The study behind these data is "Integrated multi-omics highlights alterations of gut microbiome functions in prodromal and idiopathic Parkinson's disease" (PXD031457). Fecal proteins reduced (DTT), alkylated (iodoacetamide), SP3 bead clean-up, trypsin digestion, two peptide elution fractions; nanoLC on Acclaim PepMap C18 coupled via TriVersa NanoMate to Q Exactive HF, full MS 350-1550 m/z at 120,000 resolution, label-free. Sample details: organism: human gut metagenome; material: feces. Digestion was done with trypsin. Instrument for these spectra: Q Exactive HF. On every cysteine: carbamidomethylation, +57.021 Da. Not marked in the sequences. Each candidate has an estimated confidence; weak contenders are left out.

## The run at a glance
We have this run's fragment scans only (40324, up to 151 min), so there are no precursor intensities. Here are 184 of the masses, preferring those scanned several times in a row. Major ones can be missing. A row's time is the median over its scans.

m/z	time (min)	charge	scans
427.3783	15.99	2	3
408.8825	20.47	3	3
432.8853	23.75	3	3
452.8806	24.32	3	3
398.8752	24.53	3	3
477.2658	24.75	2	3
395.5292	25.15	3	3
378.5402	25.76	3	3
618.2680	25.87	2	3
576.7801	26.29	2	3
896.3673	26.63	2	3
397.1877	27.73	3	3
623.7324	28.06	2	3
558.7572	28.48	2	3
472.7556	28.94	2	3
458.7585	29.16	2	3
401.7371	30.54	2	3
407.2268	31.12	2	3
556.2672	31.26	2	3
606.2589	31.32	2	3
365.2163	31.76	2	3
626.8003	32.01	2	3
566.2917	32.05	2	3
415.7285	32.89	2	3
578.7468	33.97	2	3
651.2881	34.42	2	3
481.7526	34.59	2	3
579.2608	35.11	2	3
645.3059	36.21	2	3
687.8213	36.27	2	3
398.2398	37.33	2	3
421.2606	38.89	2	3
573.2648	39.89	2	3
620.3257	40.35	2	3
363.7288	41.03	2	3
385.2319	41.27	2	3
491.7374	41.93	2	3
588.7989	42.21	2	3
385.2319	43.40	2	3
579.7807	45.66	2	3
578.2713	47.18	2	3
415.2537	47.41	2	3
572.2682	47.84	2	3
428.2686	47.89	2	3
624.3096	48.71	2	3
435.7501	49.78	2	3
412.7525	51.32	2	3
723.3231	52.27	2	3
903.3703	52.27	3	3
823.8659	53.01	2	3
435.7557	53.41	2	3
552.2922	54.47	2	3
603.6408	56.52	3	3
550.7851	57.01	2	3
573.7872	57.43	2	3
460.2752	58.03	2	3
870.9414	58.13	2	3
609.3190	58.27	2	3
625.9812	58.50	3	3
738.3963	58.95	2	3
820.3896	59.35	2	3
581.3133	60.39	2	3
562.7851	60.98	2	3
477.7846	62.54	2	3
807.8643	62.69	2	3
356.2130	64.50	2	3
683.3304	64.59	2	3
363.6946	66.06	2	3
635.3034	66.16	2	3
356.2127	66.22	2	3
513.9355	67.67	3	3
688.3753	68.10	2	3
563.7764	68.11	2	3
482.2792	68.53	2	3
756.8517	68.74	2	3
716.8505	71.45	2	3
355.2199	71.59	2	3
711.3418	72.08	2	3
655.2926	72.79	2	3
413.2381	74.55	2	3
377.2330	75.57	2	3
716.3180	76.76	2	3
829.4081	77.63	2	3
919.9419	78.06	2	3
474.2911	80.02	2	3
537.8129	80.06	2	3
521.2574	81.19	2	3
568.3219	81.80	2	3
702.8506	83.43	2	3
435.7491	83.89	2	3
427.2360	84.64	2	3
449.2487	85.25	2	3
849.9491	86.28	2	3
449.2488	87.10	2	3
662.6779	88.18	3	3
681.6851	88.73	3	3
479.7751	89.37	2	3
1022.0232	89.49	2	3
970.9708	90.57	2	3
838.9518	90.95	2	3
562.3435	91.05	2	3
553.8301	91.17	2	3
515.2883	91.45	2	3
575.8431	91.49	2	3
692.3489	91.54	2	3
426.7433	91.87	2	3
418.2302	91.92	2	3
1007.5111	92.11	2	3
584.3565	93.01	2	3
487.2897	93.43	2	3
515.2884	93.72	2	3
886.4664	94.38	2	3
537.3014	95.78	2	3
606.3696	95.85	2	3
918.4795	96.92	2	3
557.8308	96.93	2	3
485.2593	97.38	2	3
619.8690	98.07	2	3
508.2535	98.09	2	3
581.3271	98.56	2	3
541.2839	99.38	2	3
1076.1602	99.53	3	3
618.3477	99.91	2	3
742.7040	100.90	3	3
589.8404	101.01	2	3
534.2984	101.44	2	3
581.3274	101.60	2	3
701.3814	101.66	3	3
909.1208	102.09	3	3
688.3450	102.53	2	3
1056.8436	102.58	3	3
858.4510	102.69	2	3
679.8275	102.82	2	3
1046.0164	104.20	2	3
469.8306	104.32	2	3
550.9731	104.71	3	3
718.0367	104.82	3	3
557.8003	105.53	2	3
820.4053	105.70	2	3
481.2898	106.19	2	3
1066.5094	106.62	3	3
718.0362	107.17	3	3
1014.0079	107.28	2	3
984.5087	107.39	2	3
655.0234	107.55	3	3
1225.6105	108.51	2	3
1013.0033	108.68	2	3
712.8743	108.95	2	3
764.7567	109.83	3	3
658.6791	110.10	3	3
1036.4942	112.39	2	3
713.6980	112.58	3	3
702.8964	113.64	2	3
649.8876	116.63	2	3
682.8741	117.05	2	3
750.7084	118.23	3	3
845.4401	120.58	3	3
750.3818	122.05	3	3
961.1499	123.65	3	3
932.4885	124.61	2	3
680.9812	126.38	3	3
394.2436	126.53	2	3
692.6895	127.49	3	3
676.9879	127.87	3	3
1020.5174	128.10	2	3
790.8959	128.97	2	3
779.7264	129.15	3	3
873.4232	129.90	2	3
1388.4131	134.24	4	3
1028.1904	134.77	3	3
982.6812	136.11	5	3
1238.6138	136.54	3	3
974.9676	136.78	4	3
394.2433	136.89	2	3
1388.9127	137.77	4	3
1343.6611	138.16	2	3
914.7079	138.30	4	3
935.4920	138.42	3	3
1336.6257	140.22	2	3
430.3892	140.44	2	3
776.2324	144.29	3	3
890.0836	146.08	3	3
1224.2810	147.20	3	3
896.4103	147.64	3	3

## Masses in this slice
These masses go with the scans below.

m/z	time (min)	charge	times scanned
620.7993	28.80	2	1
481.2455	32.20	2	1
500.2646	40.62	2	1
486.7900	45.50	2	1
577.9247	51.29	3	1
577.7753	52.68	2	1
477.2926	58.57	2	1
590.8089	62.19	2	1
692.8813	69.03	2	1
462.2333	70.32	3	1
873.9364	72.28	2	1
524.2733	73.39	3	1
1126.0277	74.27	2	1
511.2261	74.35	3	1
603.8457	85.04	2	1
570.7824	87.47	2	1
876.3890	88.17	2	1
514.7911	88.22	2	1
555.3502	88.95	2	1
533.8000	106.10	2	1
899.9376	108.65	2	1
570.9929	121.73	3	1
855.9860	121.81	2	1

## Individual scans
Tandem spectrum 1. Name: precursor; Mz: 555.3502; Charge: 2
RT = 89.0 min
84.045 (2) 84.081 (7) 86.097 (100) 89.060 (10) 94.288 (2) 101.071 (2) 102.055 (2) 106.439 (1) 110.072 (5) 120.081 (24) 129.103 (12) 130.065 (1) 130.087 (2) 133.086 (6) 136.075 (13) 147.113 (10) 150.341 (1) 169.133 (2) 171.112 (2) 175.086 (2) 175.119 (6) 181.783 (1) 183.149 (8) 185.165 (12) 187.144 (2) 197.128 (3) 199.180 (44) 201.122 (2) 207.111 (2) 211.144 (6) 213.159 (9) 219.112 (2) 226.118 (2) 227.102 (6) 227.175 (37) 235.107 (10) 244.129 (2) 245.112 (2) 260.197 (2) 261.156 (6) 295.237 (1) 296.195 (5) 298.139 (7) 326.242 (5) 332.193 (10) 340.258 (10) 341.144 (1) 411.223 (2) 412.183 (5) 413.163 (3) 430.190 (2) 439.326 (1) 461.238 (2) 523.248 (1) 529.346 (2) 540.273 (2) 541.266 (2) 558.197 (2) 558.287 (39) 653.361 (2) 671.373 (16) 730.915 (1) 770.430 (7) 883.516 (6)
Labelled peaks:
y1 +K	147.113
y2 +N	261.156
y3 +A	332.193
y4 +E	461.238
y5 +P	558.287
y6 +L	671.373
y7 +V	770.430
y8 +L	883.516
b2 +LL	227.175
b3 +L	340.258
b4 +V	439.326
y1-H2O	129.103
y1-NH3	130.087
y2-NH3	244.129
y5-H2O	540.273
y5-NH3	541.266
y6-H2O	653.361
a2	199.180
LP-CO internal	183.149
LV-CO internal	185.165
LP internal	211.144
LV internal	213.159
PE internal	227.102
PEA internal	298.139
LLV internal	326.242
LPEA internal	411.223
PEAN internal	412.183
imm. E-H2O	84.045
imm. K-NH3	84.081
imm. L/I	86.097
imm. E	102.055
Rank 1: LLLVLPEANK (almost certain, 99%)

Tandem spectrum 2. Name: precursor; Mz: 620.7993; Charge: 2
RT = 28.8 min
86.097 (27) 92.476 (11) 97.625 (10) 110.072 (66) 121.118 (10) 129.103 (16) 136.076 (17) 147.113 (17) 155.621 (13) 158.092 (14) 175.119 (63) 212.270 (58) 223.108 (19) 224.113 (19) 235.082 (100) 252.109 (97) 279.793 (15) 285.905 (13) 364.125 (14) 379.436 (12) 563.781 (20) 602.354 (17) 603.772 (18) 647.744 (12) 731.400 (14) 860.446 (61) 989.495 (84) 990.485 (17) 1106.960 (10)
Labelled peaks:
y1 +R	175.119
y5	602.354
y6 +E	731.400
y7 +E	860.446
y8 +E	989.495
y9²⁺ +H	563.781
b2 +NH	252.109
y1-NH3	158.092
b2-NH3	235.082
b3-NH3	364.125
a2	224.113
imm. L/I	86.097
imm. H	110.072
y8 13C	990.485
Rank 1: NHEEEVNTLR (almost certain, 98%)

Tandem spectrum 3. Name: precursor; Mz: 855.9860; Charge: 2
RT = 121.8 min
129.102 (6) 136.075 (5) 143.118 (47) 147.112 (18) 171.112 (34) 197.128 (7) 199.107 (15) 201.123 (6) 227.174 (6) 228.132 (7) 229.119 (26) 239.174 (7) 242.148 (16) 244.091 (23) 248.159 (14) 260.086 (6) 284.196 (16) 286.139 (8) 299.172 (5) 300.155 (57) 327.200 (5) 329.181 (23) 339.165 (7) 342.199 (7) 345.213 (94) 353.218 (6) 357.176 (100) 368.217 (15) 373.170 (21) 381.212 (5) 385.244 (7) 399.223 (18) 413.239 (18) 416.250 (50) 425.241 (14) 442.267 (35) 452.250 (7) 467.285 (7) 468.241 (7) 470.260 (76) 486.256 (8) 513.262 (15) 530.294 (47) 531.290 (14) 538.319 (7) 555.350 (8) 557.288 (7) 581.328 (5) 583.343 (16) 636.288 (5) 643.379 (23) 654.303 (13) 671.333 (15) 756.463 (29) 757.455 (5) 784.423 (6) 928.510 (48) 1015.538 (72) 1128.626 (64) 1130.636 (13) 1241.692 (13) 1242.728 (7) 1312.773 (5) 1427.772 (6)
Labelled peaks:
y1 +K	147.112
y2 +T	248.159
y3 +P	345.213
y4 +A	416.250
y5 +N	530.294
y6 +L	643.379
y7 +I	756.463
y9 +GD	928.510
y10 +S	1015.538
y11 +L	1128.626
y12 +I	1241.692
y14 +DA	1427.772
b2 +GI	171.112
b3 +I	284.196
b4 +D	399.223
b5 +A	470.260
b6 +I	583.343
y1-H2O	129.102
y3-H2O	327.200
y5-NH3	513.262
b4-H2O	381.212
b5-H2O	452.250
a2	143.118
a5	442.267
a6	555.350
PT internal	199.107
LS internal	201.123
II internal	227.174
LN internal	228.132
ID internal	229.119
SGD internal	260.086
GDI internal	286.139
LNA internal	299.172
IDA internal	300.155
IID internal	342.199
LSGD internal	373.170
AILS internal	385.244
IIDA internal	413.239
y5 13C	531.290
y7 13C	757.455
Rank 1: GIIDAILSGDILNAPTK (almost certain, 99%)

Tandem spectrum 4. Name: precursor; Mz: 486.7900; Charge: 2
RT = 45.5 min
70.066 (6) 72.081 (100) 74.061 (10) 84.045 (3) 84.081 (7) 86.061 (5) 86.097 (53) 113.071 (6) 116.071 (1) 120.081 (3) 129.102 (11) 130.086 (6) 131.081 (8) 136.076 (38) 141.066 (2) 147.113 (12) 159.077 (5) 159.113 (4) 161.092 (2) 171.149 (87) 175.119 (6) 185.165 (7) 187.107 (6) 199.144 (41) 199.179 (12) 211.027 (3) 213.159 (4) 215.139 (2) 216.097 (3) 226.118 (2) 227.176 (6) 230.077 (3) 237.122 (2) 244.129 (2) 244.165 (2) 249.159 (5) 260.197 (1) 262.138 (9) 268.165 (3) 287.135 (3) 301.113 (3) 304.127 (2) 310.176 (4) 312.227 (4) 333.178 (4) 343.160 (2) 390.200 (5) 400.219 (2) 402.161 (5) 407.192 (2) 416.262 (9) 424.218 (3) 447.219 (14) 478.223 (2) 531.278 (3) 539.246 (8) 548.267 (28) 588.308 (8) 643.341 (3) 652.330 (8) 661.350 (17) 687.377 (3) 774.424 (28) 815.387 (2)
Labelled peaks:
y1 +K	147.113
y2 +D	262.138
y4 +AG	390.200
y5 +G	447.219
y6 +T	548.267
y7 +L	661.350
b2 +VV	199.144
b3 +I	312.227
y1-H2O	129.102
y1-NH3	130.086
y2-H2O	244.129
y7-H2O	643.341
a2	171.149
TG-CO internal	131.081
TG-H2O internal	141.066
TG internal	159.077
VI-CO internal	185.165
IL-CO internal	199.179
VI internal	213.159
LT internal	215.139
IL internal	227.176
TGAG internal	287.135
GAGD internal	301.113
imm. V	72.081
imm. T	74.061
imm. K-NH3	84.081
imm. L/I	86.097
Rank 1: VVILTGAGDK (almost certain, 99%)

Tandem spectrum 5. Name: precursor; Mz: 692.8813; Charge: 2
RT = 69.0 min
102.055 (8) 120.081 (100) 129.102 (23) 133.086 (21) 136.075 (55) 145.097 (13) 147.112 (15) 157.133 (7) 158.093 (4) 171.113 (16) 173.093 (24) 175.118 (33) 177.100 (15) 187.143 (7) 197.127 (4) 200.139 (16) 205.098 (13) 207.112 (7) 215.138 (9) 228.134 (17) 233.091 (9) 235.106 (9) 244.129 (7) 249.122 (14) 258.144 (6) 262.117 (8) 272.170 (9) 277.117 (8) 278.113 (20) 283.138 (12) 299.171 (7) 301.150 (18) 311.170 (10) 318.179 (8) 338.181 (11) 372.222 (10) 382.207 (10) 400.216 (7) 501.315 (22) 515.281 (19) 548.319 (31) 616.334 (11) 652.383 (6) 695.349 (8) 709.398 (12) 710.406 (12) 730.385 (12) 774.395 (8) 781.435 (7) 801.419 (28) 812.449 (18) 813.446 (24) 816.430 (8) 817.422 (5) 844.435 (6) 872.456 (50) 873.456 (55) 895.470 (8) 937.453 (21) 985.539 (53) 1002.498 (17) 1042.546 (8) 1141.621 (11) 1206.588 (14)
Labelled peaks:
y1 +R	175.118
y4 +INV	501.315
y5 +D	616.334
y6 +N	730.385
y7 +A	801.419
y8 +A	872.456
y9 +L	985.539
y11 +GV	1141.621
b2 +TA	173.093
b3 +A	244.129
b4 +G	301.150
b5 +V	400.216
y1-NH3	158.093
b4-H2O	283.138
b5-H2O	382.207
a2	145.097
a5	372.222
AGV internal	228.134
AAGV internal	299.171
y8 13C	873.456
Rank 1: TAAGVLAANDINVR (almost certain, 99%)

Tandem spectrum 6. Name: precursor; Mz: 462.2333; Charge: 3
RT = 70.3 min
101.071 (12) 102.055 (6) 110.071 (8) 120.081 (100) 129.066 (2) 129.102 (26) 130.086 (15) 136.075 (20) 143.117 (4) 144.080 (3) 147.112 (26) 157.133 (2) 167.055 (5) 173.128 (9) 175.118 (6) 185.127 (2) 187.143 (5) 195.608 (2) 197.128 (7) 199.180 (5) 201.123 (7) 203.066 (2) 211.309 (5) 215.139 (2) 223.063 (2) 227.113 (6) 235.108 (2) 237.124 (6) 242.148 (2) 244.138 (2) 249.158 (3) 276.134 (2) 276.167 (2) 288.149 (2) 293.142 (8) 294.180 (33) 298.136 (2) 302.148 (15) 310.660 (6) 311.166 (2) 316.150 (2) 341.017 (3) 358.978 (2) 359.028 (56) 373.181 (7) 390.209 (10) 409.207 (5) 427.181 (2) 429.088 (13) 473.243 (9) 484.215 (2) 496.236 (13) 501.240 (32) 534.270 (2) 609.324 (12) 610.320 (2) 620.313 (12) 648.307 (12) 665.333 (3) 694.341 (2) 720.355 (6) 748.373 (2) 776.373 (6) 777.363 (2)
Labelled peaks:
y1 +K	147.112
y2 +F	294.180
y3 +D	409.207
y4 +S	496.236
y5 +L	609.324
b2 +SR	244.138
b3 +E	373.181
b4 +Q	501.240
b5 +F	648.307
b6 +Q	776.373
y1-H2O	129.102
y1-NH3	130.086
y2-H2O	276.167
y6-NH3	720.355
b2-NH3	227.113
b4-NH3	484.215
a4	473.243
a5	620.313
a6	748.373
LS-CO internal	173.128
LS internal	201.123
SD internal	203.066
QL internal	242.148
QF internal	276.134
LSD-H2O internal	298.136
LSD internal	316.150
imm. Q	101.071
imm. E	102.055
imm. F	120.081
y5 13C	610.320
b6 13C	777.363
Rank 1: SREQFQLSDFK (almost certain, 99%)

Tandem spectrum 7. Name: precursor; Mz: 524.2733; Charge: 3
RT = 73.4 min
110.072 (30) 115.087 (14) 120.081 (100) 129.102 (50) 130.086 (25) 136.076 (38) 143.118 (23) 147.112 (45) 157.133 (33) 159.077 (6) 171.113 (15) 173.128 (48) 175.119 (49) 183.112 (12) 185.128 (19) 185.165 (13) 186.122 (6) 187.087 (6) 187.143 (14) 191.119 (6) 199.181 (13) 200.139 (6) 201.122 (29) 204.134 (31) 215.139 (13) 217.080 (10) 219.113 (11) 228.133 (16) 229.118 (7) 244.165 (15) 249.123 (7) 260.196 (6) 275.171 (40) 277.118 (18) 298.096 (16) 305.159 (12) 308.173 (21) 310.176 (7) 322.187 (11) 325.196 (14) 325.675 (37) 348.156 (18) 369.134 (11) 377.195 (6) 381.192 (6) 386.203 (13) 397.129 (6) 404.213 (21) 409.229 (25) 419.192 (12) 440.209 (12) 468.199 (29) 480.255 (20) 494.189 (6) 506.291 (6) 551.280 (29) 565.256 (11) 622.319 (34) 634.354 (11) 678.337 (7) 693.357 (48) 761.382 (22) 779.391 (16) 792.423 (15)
Labelled peaks:
y1 +K	147.112
y2 +G	204.134
y3 +A	275.171
y4 +E	404.213
y5 +F	551.280
y6 +A	622.319
y7 +A	693.357
y8 +V	792.423
b2 +VA	171.113
b3 +H	308.173
b4 +C	468.199
b5 +P	565.256
b6 +I	678.337
b7 +T	779.391
y1-H2O	129.102
y1-NH3	130.086
y2-H2O	186.122
y4-H2O	386.203
b7-H2O	761.382
b7-H2O²⁺	381.192
a2	143.118
a4	440.209
TV-CO internal	173.128
TV-H2O internal	183.112
IT-CO internal	187.143
AF-CO internal	191.119
TV internal	201.122
IT internal	215.139
AF internal	219.113
FE-CO internal	249.123
FE internal	277.118
HC internal	298.096
AFE internal	348.156
AHC internal	369.134
AAFE internal	419.192
imm. H	110.072
imm. F	120.081
Rank 1: VAHCPITVAAFEAGK (almost certain, 99%)

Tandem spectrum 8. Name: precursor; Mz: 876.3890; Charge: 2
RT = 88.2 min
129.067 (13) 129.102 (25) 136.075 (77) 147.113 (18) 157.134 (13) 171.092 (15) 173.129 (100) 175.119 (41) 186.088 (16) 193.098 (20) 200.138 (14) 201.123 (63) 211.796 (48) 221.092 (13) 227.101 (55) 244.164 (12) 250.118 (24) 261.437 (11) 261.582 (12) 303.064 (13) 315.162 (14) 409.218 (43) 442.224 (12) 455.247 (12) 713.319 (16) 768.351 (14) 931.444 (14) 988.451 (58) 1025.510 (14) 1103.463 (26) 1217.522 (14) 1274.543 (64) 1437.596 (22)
Labelled peaks:
y1 +R	175.119
y3 +FS	409.218
y8	988.451
y10 +ND	1217.522
y11 +G	1274.543
y12 +Y	1437.596
b2 +SL	201.123
b3 +N	315.162
a2	173.129
YG-CO internal	193.098
YG internal	221.092
imm. Y	136.075
Rank 1: SLNYGNDGYEMVFSR (almost certain, 99%)

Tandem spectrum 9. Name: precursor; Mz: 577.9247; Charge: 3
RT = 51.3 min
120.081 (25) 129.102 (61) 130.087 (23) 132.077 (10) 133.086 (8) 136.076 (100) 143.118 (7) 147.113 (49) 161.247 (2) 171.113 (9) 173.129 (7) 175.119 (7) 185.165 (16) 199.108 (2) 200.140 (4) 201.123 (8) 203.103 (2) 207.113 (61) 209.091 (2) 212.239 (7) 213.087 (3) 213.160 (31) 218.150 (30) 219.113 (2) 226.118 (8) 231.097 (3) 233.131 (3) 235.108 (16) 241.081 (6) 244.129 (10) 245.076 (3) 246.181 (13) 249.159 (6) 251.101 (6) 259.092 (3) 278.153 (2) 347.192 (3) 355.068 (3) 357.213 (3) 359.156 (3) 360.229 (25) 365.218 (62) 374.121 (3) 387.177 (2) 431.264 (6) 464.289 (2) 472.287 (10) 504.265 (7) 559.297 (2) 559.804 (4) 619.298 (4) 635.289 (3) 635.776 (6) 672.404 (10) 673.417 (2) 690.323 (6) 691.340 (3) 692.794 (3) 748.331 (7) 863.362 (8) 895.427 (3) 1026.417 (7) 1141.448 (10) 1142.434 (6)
Labelled peaks:
y1 +K	147.113
y2 +V	246.181
y4 +EE	504.265
y5 +D	619.298
y6 +E	748.331
y7 +D	863.362
y8 +Y	1026.417
y9 +D	1141.448
y10²⁺ +K	635.289
y11²⁺ +D	692.794
b2 +AY	235.108
y1-H2O	129.102
y1-NH3	130.087
y3-H2O	357.213
y4-NH3²⁺	244.129
a2	207.113
EE-CO internal	231.097
EE-H2O internal	241.081
DE internal	245.076
EE internal	259.092
DKD internal	359.156
EDE internal	374.121
imm. Y	136.076
y9 13C	1142.434
Rank 1: AYLDKDYDEDEEVK (almost certain, 99%)

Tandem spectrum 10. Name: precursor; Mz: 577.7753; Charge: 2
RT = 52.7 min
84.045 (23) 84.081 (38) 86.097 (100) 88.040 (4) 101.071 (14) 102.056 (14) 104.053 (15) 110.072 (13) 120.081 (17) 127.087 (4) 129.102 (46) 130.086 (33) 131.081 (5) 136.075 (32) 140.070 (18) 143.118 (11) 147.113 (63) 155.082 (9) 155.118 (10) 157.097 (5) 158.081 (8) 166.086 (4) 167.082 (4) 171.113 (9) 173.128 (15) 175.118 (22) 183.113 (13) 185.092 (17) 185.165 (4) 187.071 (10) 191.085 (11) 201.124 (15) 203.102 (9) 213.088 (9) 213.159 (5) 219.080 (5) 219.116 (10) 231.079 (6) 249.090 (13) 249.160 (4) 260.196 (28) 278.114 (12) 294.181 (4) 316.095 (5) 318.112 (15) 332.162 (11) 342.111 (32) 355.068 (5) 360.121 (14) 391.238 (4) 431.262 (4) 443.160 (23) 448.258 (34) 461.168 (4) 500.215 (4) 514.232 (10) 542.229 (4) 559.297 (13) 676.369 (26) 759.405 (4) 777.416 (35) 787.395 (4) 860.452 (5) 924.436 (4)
Labelled peaks:
y1 +K	147.113
y2 +I	260.196
y3 +M	391.238
y4 +G	448.258
y6 +VE	676.369
y7 +T	777.416
y1-H2O	129.102
y1-NH3	130.086
y7-H2O	759.405
y8-CH4SO	860.452
b2-H2O	213.088
b3-H2O	360.121
b4-H2O	461.168
a1	102.056
a2	203.102
TV-CO internal	173.128
TV-H2O internal	183.113
EG internal	187.071
TV internal	201.124
TM(+15.99)-H2O internal	231.079
TM(+15.99) internal	249.090
EGM internal	318.112
imm. E-H2O	84.045
imm. K-NH3	84.081
imm. L/I	86.097
imm. M	104.053
Rank 1: ETM(+15.99)TVEGMIK (almost certain, 99%)

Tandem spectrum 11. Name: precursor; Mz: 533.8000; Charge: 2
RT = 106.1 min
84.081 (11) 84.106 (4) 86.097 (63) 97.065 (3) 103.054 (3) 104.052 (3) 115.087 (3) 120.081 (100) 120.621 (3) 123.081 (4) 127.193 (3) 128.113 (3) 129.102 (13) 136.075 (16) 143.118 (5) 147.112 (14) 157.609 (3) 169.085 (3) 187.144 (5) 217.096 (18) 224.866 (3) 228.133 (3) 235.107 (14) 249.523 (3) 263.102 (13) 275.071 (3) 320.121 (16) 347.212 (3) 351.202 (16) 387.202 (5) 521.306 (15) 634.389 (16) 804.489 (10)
Labelled peaks: no assignments
Rank 1: unassigned

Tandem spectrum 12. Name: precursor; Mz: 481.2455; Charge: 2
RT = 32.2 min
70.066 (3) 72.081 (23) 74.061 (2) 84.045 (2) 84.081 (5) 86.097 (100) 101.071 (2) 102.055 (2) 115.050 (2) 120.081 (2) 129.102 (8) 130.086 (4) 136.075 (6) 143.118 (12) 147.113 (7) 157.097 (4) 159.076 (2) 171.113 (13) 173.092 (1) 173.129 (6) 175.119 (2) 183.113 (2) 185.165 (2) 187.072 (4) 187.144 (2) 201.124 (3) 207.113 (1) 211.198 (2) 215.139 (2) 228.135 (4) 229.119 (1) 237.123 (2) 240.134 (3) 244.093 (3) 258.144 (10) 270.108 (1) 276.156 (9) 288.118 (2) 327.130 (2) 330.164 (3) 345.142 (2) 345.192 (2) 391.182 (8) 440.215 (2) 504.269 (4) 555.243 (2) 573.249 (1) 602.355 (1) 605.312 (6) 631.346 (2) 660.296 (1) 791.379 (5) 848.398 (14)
Labelled peaks:
y1 +K	147.113
y2 +E	276.156
y3 +D	391.182
y4 +L	504.269
y5 +T	605.312
y7 +GE	791.379
y8 +G	848.398
b2 +LG	171.113
b3 +G	228.135
y1-H2O	129.102
y1-NH3	130.086
y2-H2O	258.144
b5-H2O	440.215
a2	143.118
GG internal	115.050
GE-CO internal	159.076
GE internal	187.072
TL-CO internal	187.144
LD-CO internal	201.124
TL internal	215.139
LD internal	229.119
GGE internal	244.093
GET-H2O internal	270.108
GET internal	288.118
TLD internal	330.164
GGET internal	345.142
imm. T	74.061
imm. E-H2O	84.045
imm. K-NH3	84.081
imm. L/I	86.097
imm. E	102.055
Rank 1: LGGETLDEK (almost certain, 99%)

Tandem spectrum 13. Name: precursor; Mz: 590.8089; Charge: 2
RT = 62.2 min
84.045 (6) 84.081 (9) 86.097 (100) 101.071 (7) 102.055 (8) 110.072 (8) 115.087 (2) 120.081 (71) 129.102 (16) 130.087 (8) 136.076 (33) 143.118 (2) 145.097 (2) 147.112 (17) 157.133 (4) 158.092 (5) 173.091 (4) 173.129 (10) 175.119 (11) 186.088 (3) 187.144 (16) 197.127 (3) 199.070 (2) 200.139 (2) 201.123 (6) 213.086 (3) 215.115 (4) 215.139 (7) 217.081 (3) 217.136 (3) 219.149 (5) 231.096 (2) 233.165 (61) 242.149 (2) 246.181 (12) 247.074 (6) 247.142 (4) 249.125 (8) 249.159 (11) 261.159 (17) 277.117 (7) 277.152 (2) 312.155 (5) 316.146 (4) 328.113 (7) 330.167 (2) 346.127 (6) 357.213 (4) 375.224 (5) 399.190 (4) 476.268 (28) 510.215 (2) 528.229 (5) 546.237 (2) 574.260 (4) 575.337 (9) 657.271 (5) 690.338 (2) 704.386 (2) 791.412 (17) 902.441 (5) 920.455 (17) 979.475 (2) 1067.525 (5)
Labelled peaks:
y1 +K	147.112
y2 +V	246.181
y3 +E	375.224
y4 +T	476.268
y5 +V	575.337
y6 +E	704.386
y7 +S	791.412
y8 +E	920.455
y9 +F	1067.525
b2 +LF	261.159
y1-H2O	129.102
y1-NH3	130.087
y3-H2O	357.213
y8-H2O	902.441
a2	233.165
VT-CO internal	173.129
ES-H2O internal	199.070
VT internal	201.123
TE-H2O internal	213.086
ES internal	217.081
TE internal	231.096
FE-CO internal	249.125
FE internal	277.117
EVT-H2O internal	312.155
SEV internal	316.146
ESE-H2O internal	328.113
EVT internal	330.167
ESE internal	346.127
imm. E-H2O	84.045
imm. K-NH3	84.081
imm. L/I	86.097
imm. E	102.055
imm. F	120.081
Rank 1: LFESEVTEVK (almost certain, 99%)

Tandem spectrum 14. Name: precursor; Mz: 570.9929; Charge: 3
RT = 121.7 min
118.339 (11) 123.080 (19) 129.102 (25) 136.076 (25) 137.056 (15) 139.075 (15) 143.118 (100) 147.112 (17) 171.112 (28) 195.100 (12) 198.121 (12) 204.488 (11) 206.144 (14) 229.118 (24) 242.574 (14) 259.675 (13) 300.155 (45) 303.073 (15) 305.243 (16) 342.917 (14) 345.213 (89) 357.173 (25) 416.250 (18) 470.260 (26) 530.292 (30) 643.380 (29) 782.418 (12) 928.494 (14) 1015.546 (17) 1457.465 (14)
The same neutral mass as scan 3, in a different charge state and at about the same time. Recurring here: scan 3's b5, y1, y3, y4, y5, y6, y9 and y10.
Labelled peaks:
y1 +K	147.112
y3 +PT	345.213
y4 +A	416.250
y5 +N	530.292
y6 +L	643.380
y9 +GDI	928.494
y10 +S	1015.546
b2 +GI	171.112
b5 +IDA	470.260
y1-H2O	129.102
a2	143.118
ID internal	229.118
IDA internal	300.155
Rank 1: GIIDAILSGDILNAPTK (almost certain, 99%)

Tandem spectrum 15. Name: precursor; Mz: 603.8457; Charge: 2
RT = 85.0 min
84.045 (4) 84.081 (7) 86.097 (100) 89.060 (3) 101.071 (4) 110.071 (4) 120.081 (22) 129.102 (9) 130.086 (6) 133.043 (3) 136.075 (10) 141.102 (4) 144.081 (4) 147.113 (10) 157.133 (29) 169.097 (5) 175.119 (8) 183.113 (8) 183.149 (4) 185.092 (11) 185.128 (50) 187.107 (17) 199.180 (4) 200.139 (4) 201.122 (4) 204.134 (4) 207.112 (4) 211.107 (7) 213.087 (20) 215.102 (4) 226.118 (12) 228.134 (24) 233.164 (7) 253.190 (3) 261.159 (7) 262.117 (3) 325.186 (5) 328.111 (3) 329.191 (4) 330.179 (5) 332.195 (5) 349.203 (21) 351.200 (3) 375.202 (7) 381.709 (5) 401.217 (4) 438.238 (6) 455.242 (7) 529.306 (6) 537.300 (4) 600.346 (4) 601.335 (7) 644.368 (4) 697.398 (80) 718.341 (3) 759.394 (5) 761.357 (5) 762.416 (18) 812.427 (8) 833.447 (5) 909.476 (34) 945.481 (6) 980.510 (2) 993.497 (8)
Labelled peaks:
y1 +R	175.119
y3 +GP	329.191
y5 +SL	529.306
y6 +A	600.346
y7 +P	697.398
y7²⁺	349.203
y8 +D	812.427
y9 +P	909.476
y9²⁺	455.242
b2 +AL	185.128
a2	157.133
PA-CO internal	141.102
PA internal	169.097
SL-H2O internal	183.113
PD-CO internal	185.092
SL internal	201.122
PD internal	213.087
imm. L/I	86.097
Rank 1: ALLPDPASLGPR (almost certain, 99%)

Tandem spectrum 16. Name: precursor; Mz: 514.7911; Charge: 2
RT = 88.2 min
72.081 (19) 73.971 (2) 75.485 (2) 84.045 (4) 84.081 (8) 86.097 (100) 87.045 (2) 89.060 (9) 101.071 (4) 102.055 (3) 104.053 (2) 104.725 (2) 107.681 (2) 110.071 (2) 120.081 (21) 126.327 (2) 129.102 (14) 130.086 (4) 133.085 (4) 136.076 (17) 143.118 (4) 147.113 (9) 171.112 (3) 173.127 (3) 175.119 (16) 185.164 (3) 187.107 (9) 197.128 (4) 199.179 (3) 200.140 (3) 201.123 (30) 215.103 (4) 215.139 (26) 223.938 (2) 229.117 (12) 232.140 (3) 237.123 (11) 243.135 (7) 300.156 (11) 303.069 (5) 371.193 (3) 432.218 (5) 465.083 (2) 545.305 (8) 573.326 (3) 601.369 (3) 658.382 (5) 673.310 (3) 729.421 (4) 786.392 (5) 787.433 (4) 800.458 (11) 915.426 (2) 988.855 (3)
Labelled peaks: no assignments
Rank 1: no peptide assigned

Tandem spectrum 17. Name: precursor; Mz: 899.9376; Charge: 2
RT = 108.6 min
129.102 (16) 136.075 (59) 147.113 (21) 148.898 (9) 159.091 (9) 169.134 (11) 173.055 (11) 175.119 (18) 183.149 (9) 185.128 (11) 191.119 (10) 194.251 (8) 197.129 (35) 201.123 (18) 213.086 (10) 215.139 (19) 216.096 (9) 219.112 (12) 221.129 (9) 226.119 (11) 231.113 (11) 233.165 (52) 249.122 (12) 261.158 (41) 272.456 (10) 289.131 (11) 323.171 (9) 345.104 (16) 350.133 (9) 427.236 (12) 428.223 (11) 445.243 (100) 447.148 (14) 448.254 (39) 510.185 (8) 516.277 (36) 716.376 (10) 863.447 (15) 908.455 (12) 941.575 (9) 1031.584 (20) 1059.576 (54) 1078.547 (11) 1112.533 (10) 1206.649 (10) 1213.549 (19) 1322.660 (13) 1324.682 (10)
Labelled peaks:
y1 +K	147.113
y2 +N	261.158
y4 +PS	445.243
y5 +A	516.277
y7 +TV	716.376
y8 +F	863.447
y10 +PV	1059.576
y11 +F	1206.649
b2 +GD	173.055
b4 +GD	345.104
y1-H2O	129.102
y4-H2O	427.236
y4-NH3	428.223
Rank 1: GDGDFTFPVFTVAPSNK (almost certain, 99%)

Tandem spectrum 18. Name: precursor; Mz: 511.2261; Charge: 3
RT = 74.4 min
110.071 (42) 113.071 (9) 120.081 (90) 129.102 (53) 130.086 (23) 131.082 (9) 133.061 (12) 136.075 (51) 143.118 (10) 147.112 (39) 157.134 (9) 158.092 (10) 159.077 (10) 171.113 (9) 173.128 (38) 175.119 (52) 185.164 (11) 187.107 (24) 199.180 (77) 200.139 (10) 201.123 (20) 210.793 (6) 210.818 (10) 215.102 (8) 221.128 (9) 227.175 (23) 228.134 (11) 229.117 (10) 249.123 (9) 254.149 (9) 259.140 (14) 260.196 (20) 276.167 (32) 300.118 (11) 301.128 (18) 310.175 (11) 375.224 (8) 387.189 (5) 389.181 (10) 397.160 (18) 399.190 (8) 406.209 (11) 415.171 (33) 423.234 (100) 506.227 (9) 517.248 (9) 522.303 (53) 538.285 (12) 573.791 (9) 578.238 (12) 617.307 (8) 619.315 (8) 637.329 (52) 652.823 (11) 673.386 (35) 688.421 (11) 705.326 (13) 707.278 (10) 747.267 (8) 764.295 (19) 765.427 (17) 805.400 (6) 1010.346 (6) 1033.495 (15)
Labelled peaks:
y1 +R	175.119
y2 +T	276.167
y3 +F	423.234
y4 +V	522.303
y5 +D	637.329
b3 +NYH	415.171
b4 +Y	578.238
b5 +E	707.278
b6 +G	764.295
y1-NH3	158.092
y2-NH3	259.140
y3-NH3	406.209
y5-H2O	619.315
b3-H2O	397.160
b6-NH3	747.267
DV-CO internal	187.107
DV internal	215.102
FT-CO internal	221.128
FT internal	249.123
YH internal	301.128
imm. H	110.071
imm. F	120.081
imm. Y	136.075
Rank 1: NYHYEGMDVFTR (almost certain, 99%)

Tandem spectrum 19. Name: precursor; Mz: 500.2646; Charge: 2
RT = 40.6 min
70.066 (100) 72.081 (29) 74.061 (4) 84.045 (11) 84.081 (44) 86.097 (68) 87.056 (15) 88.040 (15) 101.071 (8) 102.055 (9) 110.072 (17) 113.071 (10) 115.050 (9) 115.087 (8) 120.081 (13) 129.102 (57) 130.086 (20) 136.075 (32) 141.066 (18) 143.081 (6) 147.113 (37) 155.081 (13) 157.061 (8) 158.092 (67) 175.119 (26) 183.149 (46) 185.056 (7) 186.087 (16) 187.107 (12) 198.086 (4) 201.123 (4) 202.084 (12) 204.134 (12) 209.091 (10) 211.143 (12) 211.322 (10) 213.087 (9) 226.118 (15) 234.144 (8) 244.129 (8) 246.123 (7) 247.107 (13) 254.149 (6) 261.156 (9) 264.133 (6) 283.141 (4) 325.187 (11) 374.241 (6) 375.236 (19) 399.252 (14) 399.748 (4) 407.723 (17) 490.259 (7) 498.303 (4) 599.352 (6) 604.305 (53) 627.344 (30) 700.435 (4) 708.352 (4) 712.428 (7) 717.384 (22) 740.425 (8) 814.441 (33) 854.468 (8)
Labelled peaks:
y1 +R	175.119
y3 +LS	375.236
y4 +D	490.259
y5 +N	604.305
y6 +I	717.384
y7 +P	814.441
y7²⁺	407.723
b2 +NA	186.087
b3 +P	283.141
a1	87.056
a2	158.092
PIN internal	325.187
imm. P	70.066
imm. L/I	86.097
imm. D	88.040
Rank 1: NAPINDLSR (almost certain, 99%)

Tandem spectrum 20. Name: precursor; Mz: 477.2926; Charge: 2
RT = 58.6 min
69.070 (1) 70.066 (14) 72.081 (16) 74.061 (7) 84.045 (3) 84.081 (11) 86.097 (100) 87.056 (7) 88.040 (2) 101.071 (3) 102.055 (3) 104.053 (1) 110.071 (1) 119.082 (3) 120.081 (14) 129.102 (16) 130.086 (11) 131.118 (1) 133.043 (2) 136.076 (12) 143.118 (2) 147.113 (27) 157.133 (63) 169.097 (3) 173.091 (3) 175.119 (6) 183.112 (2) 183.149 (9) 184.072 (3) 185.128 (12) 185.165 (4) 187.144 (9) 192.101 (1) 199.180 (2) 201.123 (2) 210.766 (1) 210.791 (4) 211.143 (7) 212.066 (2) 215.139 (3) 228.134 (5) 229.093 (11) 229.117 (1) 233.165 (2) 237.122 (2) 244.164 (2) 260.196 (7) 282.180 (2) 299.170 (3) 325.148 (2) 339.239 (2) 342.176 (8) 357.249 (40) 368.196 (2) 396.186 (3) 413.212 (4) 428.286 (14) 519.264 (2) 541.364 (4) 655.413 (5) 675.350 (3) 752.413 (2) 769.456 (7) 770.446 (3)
Labelled peaks:
y1 +K	147.113
y2 +P	244.164
y3 +I	357.249
y4 +A	428.286
y5 +L	541.364
y6 +N	655.413
b3 +LQG	299.170
b4 +N	413.212
y1-H2O	129.102
y1-NH3	130.086
y3-H2O	339.239
b4-NH3	396.186
LA-CO internal	157.133
IP-CO internal	183.149
LA internal	185.128
IP internal	211.143
NL internal	228.134
AIP internal	282.180
imm. P	70.066
imm. Q-NH3	84.045
imm. K-NH3	84.081
imm. L/I	86.097
imm. N	87.056
imm. Q	101.071
Rank 1: LQGNLAIPK (almost certain, 98%)

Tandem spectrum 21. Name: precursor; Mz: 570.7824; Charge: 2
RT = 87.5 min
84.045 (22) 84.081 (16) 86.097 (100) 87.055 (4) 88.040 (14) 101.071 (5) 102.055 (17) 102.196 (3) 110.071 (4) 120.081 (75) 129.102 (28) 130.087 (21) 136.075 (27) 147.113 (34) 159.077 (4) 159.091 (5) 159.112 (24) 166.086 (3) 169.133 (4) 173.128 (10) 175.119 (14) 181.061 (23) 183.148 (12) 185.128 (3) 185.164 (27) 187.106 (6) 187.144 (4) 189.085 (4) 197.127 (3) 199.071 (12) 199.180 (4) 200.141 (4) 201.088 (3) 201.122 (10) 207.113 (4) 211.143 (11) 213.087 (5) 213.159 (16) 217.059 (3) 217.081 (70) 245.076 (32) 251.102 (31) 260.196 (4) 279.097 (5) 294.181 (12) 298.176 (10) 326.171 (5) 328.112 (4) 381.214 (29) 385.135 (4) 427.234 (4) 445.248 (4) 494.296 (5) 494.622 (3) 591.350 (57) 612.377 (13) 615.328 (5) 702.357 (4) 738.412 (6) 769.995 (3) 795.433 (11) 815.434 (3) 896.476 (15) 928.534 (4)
Labelled peaks:
y1 +K	147.113
y2 +F	294.181
y3 +S	381.214
y4 +L	494.296
y5 +P	591.350
y6 +F	738.412
y7 +G	795.433
b2 +DE	245.076
y1-H2O	129.102
y1-NH3	130.087
b3-H2O	328.112
b4-H2O	385.135
a1	88.040
a2	217.081
TG internal	159.077
LS-CO internal	173.128
PL-CO internal	183.148
LS internal	201.122
PL internal	211.143
PLS internal	298.176
FPLS internal	445.248
imm. E-H2O	84.045
imm. K-NH3	84.081
imm. L/I	86.097
imm. E	102.055
imm. F	120.081
Rank 1: DETGFPLSFK (almost certain, 99%)

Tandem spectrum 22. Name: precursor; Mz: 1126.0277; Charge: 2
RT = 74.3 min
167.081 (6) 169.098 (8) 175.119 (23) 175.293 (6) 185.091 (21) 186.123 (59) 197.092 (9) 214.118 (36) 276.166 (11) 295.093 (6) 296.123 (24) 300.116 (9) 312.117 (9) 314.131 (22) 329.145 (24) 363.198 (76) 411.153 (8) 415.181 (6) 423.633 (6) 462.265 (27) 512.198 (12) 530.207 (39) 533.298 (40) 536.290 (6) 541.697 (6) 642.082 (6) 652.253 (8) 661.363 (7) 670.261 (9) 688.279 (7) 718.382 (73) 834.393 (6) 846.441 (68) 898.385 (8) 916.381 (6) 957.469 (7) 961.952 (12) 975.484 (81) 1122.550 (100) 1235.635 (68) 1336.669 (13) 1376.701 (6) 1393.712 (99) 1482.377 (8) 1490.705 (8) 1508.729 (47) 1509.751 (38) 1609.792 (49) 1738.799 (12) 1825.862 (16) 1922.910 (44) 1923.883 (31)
Labelled peaks:
y1 +R	175.119
y2 +T	276.166
y3 +S	363.198
y4 +V	462.265
y5 +A	533.298
y6 +Q	661.363
y7 +G	718.382
y8 +Q	846.441
y9 +E	975.484
y10 +F	1122.550
y11 +L	1235.635
y12 +T	1336.669
y13 +G	1393.712
y14 +D	1508.729
y15 +T	1609.792
y16 +E	1738.799
y17 +S	1825.862
y18 +P	1922.910
y18²⁺	961.952
b2 +NV	214.118
b3 +D	329.145
y9-H2O	957.469
y14-H2O	1490.705
b2-NH3	197.092
b3-NH3	312.117
a2	186.123
PS-H2O internal	167.081
PS internal	185.091
PSE-H2O internal	296.123
DPS internal	300.116
PSE internal	314.131
PSET internal	415.181
PSETD internal	530.207
y14 13C	1509.751
y18 13C	1923.883
Rank 1: NVDPSETDGTLFEQGQAVSTR (almost certain, 99%)

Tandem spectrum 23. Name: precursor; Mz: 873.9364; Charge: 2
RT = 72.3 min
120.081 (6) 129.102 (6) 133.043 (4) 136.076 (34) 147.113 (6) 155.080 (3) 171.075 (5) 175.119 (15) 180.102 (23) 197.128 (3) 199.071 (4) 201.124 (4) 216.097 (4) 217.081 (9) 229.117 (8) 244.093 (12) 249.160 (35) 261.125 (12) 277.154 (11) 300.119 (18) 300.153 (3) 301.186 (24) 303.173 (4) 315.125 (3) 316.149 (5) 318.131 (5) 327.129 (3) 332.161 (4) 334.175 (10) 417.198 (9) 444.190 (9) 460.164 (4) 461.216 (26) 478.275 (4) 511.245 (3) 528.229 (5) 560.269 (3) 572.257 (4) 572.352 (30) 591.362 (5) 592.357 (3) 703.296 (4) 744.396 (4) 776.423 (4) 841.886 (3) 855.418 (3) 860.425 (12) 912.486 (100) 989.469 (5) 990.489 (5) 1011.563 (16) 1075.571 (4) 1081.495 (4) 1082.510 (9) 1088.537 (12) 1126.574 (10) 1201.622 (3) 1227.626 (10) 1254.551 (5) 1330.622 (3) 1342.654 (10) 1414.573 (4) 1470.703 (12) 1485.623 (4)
Labelled peaks:
y1 +K	147.113
y3 +PG	301.186
y4 +C	461.216
y8	860.425
y9 +E	989.469
y10 +V	1088.537
y11 +I	1201.622
b3 +TSE	318.131
b4 +V	417.198
y1-H2O	129.102
y4-NH3	444.190
b2-H2O	171.075
b3-H2O	300.119
b5-H2O	528.229
VEA internal	300.153
SEV internal	316.149
imm. C(cam)	133.043
y9 13C	990.489
Rank 1: TSEVEIVEAQTVCPGK (almost certain, 99%)

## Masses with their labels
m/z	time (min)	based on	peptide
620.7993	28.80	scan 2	NHEEEVNTLR
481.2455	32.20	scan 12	LGGETLDEK
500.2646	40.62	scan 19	NAPINDLSR
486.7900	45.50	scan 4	VVILTGAGDK
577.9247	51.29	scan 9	AYLDKDYDEDEEVK
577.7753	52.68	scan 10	ETM(+15.99)TVEGMIK
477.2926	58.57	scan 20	LQGNLAIPK
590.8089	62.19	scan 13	LFESEVTEVK
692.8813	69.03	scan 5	TAAGVLAANDINVR
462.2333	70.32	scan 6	SREQFQLSDFK
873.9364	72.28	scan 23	TSEVEIVEAQTVCPGK
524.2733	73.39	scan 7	VAHCPITVAAFEAGK
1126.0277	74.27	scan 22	NVDPSETDGTLFEQGQAVSTR
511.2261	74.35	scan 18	NYHYEGMDVFTR
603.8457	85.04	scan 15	ALLPDPASLGPR
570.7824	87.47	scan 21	DETGFPLSFK
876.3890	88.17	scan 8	SLNYGNDGYEMVFSR
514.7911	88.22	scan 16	no label
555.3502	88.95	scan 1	LLLVLPEANK
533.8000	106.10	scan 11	no label
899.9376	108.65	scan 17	GDGDFTFPVFTVAPSNK
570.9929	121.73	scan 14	GIIDAILSGDILNAPTK
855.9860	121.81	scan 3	GIIDAILSGDILNAPTK